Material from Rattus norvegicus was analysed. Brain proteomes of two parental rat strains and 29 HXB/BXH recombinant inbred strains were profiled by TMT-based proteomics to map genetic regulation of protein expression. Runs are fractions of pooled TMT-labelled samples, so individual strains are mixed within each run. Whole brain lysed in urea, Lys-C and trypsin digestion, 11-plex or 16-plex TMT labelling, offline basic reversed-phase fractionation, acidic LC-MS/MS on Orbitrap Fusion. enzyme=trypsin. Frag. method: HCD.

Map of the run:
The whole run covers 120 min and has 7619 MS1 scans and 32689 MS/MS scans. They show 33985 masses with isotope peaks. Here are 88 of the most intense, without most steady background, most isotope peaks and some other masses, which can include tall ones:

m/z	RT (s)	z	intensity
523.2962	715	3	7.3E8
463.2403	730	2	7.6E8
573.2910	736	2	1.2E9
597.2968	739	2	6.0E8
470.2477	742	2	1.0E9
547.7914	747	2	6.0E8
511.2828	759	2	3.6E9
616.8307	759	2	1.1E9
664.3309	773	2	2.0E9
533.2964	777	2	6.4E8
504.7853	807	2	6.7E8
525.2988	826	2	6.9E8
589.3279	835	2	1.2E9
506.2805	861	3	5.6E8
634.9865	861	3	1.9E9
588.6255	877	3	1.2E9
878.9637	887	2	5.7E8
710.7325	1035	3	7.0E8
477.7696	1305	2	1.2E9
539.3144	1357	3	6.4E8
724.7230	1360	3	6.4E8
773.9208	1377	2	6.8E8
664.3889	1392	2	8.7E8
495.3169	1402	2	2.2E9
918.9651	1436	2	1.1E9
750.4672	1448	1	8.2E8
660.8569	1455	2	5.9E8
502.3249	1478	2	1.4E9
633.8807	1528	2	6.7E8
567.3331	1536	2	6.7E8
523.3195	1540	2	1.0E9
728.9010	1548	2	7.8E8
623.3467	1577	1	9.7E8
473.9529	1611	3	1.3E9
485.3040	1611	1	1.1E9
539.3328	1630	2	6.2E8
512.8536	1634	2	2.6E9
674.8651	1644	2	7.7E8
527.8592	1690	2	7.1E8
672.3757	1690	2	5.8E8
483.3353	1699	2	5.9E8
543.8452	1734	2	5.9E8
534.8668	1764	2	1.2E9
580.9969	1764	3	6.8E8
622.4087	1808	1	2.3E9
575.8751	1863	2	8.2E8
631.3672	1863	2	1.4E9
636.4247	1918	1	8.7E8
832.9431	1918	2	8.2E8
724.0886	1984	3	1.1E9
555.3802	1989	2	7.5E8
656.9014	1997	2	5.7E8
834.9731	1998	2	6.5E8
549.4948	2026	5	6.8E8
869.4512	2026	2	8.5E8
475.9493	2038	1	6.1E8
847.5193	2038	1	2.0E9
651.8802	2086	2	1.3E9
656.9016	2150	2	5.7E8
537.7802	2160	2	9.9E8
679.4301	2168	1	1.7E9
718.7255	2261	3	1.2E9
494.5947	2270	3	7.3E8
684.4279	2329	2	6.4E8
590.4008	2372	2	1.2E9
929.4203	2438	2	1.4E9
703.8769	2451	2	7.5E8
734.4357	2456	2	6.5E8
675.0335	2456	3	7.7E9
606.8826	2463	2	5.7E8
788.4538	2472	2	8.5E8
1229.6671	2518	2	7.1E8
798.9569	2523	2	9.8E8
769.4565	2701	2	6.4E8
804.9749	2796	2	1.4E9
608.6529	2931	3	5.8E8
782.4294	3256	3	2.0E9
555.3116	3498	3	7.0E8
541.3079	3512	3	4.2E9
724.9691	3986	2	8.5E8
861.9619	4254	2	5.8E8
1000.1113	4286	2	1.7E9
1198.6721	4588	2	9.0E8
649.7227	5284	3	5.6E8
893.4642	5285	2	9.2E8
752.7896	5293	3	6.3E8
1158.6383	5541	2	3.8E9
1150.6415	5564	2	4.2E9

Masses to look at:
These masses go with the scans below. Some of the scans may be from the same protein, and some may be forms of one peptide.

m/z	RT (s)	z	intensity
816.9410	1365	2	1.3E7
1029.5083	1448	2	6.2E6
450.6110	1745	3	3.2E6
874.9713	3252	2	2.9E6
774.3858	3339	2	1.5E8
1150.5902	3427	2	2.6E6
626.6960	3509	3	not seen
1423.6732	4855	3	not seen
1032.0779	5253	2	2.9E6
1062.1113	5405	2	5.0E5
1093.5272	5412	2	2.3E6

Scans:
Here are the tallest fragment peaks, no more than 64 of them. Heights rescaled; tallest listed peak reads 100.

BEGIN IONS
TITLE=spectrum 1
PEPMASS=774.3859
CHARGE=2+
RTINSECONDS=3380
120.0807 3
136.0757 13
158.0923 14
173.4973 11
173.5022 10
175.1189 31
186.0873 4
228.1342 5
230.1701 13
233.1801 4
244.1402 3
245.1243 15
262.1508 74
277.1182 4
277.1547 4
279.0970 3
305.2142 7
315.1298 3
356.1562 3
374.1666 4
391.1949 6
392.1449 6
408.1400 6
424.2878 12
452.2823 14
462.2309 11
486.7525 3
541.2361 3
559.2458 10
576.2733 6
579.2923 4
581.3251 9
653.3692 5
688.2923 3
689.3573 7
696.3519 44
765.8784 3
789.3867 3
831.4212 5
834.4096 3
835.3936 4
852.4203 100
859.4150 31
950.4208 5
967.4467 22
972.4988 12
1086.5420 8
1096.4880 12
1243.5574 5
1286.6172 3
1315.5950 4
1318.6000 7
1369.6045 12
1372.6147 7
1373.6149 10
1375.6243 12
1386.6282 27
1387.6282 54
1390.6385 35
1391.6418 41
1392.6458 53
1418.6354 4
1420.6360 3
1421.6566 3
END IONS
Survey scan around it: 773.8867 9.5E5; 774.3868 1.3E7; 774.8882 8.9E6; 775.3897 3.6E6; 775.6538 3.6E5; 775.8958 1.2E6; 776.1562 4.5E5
What it could be: {"(+304.21)-FEDYLNAESR": "confident"}
Fragment annotation:
y7 852.4203
y2 262.1508
b3 696.3519
b4 859.4150
y1 175.1189
y8 967.4467
y2-NH3 245.1243
b1 452.2823
y1-NH3 158.0923
imm. Y 136.0757
b5 972.4988
a1 424.2878
y9 1096.4880
y4 462.2309
y5-NH3 559.2458
b2 581.3251
b6 1086.5420
cleaved tag 305.2142
y6 689.3573
int. EDY 408.1400
y5 576.2733
y3 391.1949
a4 831.4212
int. LN 228.1342
y8-NH3 950.4208
int. NA 186.0873
int. YL 277.1547
y3-NH3 374.1666
y7-NH3 835.3936
imm. F 120.0807
y7-H2O 834.4096
int. NAE 315.1298
prec-NH3++ 765.8784
b8 1286.6172
int. DY 279.0970
y2-H2O 244.1402

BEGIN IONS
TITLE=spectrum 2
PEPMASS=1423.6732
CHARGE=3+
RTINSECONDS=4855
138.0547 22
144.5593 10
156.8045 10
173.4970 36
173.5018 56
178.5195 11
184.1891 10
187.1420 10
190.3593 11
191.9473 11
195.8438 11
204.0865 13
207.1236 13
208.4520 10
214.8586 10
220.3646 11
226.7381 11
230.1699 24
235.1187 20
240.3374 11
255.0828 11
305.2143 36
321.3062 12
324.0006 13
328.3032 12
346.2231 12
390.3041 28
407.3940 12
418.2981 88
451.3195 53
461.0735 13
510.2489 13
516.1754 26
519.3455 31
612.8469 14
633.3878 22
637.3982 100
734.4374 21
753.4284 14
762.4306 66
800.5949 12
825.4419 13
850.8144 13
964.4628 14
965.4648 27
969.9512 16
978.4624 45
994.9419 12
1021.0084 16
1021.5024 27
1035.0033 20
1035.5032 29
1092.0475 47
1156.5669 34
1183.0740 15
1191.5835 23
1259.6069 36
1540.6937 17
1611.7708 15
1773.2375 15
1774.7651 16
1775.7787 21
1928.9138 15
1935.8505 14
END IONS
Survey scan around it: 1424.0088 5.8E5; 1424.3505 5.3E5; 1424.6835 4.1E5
What it could be: {"(+304.21)-ITNEPTGGSGATGNC(+57.02)PHLLEAIPC(+57.02)EEPSC(+57.02)YDWK(+304.21)": "probable"}
Fragment annotation:
y2 637.3982
b1 418.2981
b4 762.4306
y1 451.3195
b17++ 978.4624
cleaved tag 305.2143
y7 1259.6069
b2 519.3455
b18++ iso1 1035.5032
a1 390.3041
int. PC(+57.02)EE 516.1754
b21++ 1191.5835
b3 633.3878
a4 734.4374
y11 iso1 1775.7787
b18++ 1035.0033
y11 1774.7651
b17-NH3++ 969.9512
b21-NH3++ 1183.0740

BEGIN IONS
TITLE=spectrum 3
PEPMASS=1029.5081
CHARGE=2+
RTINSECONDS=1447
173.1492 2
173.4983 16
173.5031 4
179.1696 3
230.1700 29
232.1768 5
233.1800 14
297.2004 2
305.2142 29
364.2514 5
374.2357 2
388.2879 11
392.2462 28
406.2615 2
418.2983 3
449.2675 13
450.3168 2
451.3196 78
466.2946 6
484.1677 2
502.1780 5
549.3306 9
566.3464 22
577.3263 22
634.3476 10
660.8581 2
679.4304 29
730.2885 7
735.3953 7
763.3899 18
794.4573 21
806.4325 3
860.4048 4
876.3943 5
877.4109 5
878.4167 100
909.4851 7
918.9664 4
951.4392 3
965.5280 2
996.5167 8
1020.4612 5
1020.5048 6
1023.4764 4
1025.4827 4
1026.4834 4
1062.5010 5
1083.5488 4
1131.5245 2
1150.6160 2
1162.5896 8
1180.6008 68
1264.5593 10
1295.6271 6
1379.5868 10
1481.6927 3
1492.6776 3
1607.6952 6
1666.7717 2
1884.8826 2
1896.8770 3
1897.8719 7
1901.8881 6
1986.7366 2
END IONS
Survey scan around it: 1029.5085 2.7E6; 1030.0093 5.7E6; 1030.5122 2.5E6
What it could be: {"(+304.21)-SGQGEDPSSDDLDK(+304.21)": "confident"}
Fragment annotation:
b6 878.4167
y1 451.3196
y8 1180.6008
cleaved tag 305.2142
y3 679.4304
b1 392.2462
y2 566.3464
b3 577.3263
y4 794.4573
b5 763.3899
b2 449.2675
b11 1379.5868
b4 634.3476
b10 1264.5593
a3 549.3306
y6 996.5167
y8-H2O 1162.5896
y5 909.4851
a5 735.3953
y9 1295.6271
prec-H2O++ 1020.5048
b13 1607.6952
int. PSSDD 502.1780
b8 1062.5010
a1 364.2514
b6-H2O 860.4048
y7 1083.5488
y11 1481.6927
b12 1492.6776
b9-H2O 1131.5245
y13 1666.7717

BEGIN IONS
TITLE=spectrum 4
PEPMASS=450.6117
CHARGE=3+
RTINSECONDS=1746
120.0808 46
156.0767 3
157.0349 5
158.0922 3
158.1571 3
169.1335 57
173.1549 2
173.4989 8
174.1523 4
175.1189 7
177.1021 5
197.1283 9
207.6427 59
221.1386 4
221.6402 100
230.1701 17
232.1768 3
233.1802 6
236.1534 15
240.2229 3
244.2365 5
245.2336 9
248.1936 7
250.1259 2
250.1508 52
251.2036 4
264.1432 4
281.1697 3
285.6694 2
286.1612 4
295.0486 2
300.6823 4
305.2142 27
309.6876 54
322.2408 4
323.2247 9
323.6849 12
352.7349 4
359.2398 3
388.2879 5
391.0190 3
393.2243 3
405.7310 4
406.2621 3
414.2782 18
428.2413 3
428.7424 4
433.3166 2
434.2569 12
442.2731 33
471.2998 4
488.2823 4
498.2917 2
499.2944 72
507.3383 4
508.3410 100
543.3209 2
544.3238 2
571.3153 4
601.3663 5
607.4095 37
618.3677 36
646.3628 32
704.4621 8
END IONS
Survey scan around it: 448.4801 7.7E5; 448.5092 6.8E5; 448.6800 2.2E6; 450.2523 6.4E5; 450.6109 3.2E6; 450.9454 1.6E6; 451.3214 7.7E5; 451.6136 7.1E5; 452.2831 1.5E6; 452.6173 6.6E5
What it could be: {"(+304.21)-HGFPVGK(+304.21)": "probable"}
Fragment annotation:
y2 508.3410
b1++ 221.6402
b2 499.2944
int. PV-CO 169.1335
b2++ 250.1508
imm. F 120.0808
y3 607.4095
a3 618.3677
b1 442.2731
b3 646.3628
cleaved tag 305.2142
a1 414.2782
b3++ 323.6849
int. PV 197.1283
y4 704.4621
a2 471.2998
y4++ 352.7349

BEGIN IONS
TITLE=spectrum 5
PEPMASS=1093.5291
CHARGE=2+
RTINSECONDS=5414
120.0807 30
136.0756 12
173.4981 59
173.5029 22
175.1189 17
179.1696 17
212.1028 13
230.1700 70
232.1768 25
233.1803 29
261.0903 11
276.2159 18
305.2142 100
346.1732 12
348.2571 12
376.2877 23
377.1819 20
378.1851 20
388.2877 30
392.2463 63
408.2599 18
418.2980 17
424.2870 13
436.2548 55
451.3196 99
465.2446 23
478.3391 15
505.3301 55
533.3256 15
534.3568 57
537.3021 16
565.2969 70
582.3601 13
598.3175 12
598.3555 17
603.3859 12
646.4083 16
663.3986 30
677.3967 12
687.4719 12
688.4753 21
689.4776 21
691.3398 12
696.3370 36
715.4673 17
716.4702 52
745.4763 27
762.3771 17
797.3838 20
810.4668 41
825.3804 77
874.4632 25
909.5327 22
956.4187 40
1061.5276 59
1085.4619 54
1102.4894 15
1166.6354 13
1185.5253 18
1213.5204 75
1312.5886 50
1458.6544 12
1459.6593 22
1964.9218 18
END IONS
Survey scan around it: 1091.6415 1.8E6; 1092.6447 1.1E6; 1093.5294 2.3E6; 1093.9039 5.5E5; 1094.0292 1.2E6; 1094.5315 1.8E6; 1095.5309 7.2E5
What it could be: {"(+304.21)-MEMEMEQVFEM(+15.99)K(+304.21)": "confident"}
Fragment annotation:
cleaved tag 305.2142
y1 451.3196
b4 825.3804
b7 1213.5204
b2 565.2969
prec-CH4SO++ 1061.5276
y2-CH4SO 534.3568
b1 436.2548
b6 1085.4619
b8 1312.5886
y4-CH4SO 810.4668
b5 956.4187
b3 696.3370
imm. F 120.0807
y3-CH4SO 663.3986
y4 874.4632
y5-CH4SO 909.5327
b9 1459.6593
a4 797.3838
a7 1185.5253
a1 408.2599
y2 598.3555
a2 537.3021
y7-CH4SO 1166.6354

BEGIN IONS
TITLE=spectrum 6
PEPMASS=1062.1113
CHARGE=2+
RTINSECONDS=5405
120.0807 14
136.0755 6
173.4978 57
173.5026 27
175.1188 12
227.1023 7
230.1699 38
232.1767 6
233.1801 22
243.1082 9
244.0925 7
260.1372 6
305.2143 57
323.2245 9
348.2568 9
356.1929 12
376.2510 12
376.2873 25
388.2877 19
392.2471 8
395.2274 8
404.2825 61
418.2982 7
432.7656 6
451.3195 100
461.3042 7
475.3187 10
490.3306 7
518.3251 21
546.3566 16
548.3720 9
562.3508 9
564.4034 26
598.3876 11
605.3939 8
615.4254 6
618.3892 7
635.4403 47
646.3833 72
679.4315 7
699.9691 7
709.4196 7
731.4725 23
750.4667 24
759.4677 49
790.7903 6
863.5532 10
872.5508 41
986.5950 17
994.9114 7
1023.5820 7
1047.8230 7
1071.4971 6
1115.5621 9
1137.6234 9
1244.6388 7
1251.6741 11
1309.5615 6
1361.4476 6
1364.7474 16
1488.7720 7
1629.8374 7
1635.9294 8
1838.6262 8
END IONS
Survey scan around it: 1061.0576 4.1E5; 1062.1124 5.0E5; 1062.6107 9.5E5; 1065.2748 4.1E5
What it could be: {"(+304.21)-VNQIINNC(+57.02)IDALK(+304.21)": "confident"}
Fragment annotation:
y1 451.3195
b3 646.3833
b1 404.2825
cleaved tag 305.2143
b4 759.4677
y3 635.4403
b5 872.5508
y2 564.4034
a1 376.2873
y4 750.4667
a4 731.4725
b2 518.3251
b6 986.5950
y9 1364.7474
int. NQI 356.1929
y8 1251.6741
y5 863.5532
y7 1137.6234
int. NQ 243.1082
a3 618.3892
y6 1023.5820
b10 1488.7720
a2 490.3306

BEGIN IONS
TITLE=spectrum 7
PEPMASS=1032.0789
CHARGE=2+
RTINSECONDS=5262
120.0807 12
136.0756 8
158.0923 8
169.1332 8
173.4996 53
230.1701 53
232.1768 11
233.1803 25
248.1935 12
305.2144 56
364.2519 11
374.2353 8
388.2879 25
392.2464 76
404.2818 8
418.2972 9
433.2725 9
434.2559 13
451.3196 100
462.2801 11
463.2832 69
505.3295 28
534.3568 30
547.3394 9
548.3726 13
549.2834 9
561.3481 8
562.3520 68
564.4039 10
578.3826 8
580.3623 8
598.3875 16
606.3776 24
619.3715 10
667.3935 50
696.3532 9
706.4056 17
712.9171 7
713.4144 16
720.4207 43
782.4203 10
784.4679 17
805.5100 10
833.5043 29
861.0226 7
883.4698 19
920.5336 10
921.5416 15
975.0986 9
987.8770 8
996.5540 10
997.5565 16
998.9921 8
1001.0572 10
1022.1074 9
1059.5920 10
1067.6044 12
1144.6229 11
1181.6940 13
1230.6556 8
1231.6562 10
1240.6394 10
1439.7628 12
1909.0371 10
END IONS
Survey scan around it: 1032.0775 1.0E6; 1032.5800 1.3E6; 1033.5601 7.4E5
What it could be: {"(+304.21)-SLTNLSFLTDSEK(+304.21)": "confident"}
Fragment annotation:
y1 451.3196
b1 392.2464
y2-H2O 562.3520
cleaved tag 305.2144
y3 667.3935
b4 720.4207
b5 833.5043
b2 505.3295
b3 606.3776
y5 883.4698
imm. F 120.0807
b7 1067.6044
y10-H2O 1439.7628
a1 364.2519
b6 920.5336
y4 782.4203
y6 996.5540
a5 805.5100
y8 iso1 1231.6562
a3 578.3826
y8 1230.6556
y2 580.3623

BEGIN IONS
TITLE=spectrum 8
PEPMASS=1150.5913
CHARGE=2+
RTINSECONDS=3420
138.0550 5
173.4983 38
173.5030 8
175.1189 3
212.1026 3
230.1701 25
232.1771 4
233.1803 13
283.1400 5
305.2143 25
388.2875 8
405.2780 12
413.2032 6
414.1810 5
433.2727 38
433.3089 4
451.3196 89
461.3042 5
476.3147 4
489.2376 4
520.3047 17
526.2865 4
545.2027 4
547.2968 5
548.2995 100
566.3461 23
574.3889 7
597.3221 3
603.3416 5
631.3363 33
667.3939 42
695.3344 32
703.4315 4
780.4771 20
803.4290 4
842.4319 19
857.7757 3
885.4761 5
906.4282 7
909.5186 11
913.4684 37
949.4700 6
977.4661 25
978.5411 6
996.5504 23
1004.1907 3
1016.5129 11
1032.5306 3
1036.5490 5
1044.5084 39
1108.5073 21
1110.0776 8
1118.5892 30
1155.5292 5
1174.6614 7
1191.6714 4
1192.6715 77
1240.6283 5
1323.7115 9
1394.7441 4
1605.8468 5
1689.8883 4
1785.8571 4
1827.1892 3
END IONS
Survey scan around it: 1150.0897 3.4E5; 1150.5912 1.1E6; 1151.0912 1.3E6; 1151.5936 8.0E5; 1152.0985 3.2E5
What it could be: {"(+304.21)-QDM(+15.99)PNAMPVSELTDK(+304.21)": "confident"}
Fragment annotation:
b2 548.2995
y1 451.3196
y8 1192.6715
y3 667.3939
b7-CH4SO 1044.5084
b1 433.2727
b6-CH4SO 913.4684
b3-CH4SO 631.3363
b3 695.3344
prec-CH4SO++ 1118.5892
cleaved tag 305.2143
b6 977.4661
y6 996.5504
y2 566.3461
b7 1108.5073
y4 780.4771
b5-CH4SO 842.4319
a2 520.3047
a1 405.2780
y5 909.5186
y9 1323.7115
b5 906.4282
y8-H2O 1174.6614
y6-H2O 978.5411
a6 949.4700
int. PVSE 413.2032
b9-CH4SO 1240.6283
y12 1605.8468
int. PNAM 414.1810
int. PNA 283.1400
int. PVSEL 526.2865
b14-CH4SO 1785.8571
y10 1394.7441
y1-H2O 433.3089
y12++ 803.4290
int. PN 212.1026

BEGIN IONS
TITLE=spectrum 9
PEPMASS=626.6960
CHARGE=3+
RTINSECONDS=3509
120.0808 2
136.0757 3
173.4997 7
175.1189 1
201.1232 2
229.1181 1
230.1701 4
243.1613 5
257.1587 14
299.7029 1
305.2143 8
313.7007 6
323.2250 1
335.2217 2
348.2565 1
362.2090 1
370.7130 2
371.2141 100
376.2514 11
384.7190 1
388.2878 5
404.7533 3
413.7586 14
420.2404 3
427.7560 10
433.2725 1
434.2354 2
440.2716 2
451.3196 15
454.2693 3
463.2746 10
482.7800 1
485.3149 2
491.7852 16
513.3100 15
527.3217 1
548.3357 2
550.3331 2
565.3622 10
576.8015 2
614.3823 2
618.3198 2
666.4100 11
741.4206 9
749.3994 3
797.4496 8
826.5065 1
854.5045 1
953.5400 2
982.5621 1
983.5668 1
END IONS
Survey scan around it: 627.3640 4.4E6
What it could be: {"(+304.21)-SSVYLQMNSLK(+304.21)": "likely"}
Fragment annotation:
y1 451.3196
b4 741.4206
cleaved tag 305.2143
imm. Y 136.0757
b6 iso1 983.5668
b6 982.5621
b5 854.5045

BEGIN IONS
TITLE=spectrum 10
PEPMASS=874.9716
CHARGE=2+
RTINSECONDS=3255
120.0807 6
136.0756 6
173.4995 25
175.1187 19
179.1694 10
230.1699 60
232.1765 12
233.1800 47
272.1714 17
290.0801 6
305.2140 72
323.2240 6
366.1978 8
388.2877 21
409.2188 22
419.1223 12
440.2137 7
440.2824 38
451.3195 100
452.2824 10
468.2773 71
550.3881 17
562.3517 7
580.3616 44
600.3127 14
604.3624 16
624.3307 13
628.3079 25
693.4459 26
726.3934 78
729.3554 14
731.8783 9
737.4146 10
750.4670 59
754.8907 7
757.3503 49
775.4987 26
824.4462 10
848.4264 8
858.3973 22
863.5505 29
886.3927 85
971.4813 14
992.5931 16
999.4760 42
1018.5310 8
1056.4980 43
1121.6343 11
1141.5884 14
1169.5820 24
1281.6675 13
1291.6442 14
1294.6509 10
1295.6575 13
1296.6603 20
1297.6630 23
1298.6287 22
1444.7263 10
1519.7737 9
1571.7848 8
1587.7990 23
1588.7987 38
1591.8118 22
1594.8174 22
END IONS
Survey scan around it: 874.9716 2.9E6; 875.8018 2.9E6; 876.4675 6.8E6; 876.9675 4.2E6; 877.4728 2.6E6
What it could be: {"(+304.21)-YC(+57.02)EELGLEK(+304.21)": "confident"}
Fragment annotation:
y1 451.3195
b4 886.3927
cleaved tag 305.2140
b1 468.2773
y4 750.4670
b3 757.3503
y2 580.3616
b6 1056.4980
b5 999.4760
a1 440.2824
y5 863.5505
y3 693.4459
b2 628.3079
b7 1169.5820
b8 1298.6287
a4 858.3973
y6 992.5931
a3 729.3554
a5 971.4813
a2 600.3127
a7 1141.5884
y8 1281.6675
int. C(+57.02)EE 419.1223
y7 1121.6343
y2-H2O 562.3517
imm. Y 136.0756
int. C(+57.02)E 290.0801

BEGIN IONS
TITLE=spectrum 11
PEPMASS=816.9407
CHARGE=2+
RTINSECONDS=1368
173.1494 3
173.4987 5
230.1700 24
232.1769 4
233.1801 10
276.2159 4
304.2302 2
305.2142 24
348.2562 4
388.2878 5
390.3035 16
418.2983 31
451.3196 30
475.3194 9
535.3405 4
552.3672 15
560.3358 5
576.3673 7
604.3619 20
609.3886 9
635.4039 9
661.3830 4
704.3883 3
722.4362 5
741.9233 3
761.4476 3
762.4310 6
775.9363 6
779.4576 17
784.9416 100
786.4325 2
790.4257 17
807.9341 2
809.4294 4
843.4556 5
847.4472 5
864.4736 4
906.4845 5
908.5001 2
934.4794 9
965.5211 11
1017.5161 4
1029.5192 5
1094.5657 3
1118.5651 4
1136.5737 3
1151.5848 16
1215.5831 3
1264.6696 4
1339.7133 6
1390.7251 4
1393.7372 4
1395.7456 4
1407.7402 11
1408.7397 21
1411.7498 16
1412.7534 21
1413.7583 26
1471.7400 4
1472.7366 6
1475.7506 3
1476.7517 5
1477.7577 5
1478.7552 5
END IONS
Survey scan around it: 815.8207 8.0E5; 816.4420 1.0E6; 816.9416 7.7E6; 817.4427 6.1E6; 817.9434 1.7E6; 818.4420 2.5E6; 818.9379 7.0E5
What it could be: {"(+304.21)-LGEGEGSM(+15.99)TK(+304.21)": "confident"}
Fragment annotation:
prec-CH4SO++ 784.9416
b1 418.2983
y1 451.3196
cleaved tag 305.2142
b3 604.3619
y5-CH4SO 779.4576
b5 790.4257
a1 390.3035
y9-CH4SO 1151.5848
y2 552.3672
y7-CH4SO 965.5211
b2 475.3194
b7 934.4794
y3-CH4SO 635.4039
a3 576.3673
a5 762.4310
a7 906.4845
y4-CH4SO 722.4362
y5 843.4556
b6 847.4472
y7 1029.5192
b4 661.3830
b8-CH4SO 1017.5161
y2-NH3 535.3405
b9-CH4SO 1118.5651
y8-CH4SO 1094.5657
y9 1215.5831
y6-CH4SO 908.5001
prec-H2O++ 807.9341
y4 786.4325

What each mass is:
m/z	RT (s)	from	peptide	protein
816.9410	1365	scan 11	(+304.21)-LGEGEGSM(+15.99)TK(+304.21)	Snx5
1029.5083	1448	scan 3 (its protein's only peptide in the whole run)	(+304.21)-SGQGEDPSSDDLDK(+304.21)	Ufl1 (rests on one peptide)
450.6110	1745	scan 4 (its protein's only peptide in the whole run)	(+304.21)-HGFPVGK(+304.21)	Ggt1 (rests on one peptide)
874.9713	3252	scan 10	(+304.21)-YC(+57.02)EELGLEK(+304.21)	Thsd7a
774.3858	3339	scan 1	(+304.21)-FEDYLNAESR	Septin7
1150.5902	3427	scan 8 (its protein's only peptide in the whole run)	(+304.21)-QDM(+15.99)PNAMPVSELTDK(+304.21)	Arf5 (rests on one peptide)
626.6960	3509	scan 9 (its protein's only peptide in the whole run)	(+304.21)-SSVYLQMNSLK(+304.21) (uncertain)	Ig-like domain-containing protein (A0ABK0LMD1), if the peptide is right (rests on one peptide)
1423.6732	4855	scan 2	(+304.21)-ITNEPTGGSGATGNC(+57.02)PHLLEAIPC(+57.02)EEPSC(+57.02)YDWK(+304.21)	Thsd7a
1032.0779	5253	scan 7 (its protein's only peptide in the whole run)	(+304.21)-SLTNLSFLTDSEK(+304.21)	Nav1 (rests on one peptide)
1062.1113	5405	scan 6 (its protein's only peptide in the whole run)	(+304.21)-VNQIINNC(+57.02)IDALK(+304.21)	Elfn1 (rests on one peptide)
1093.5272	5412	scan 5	(+304.21)-MEMEMEQVFEM(+15.99)K(+304.21)	Septin7

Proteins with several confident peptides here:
- Scans 1 and 5: 2 peptides of Septin-7 (Septin7, Q9WVC0). These scans cover residues 137-146 and 352-363 of its 436 residues.
- Scans 2 and 10: 2 peptides of Thrombospondin type-1 domain-containing protein 7A (Thsd7a, F1MA97). These scans cover residues 534-566 and 1252-1260 of its 1645 residues.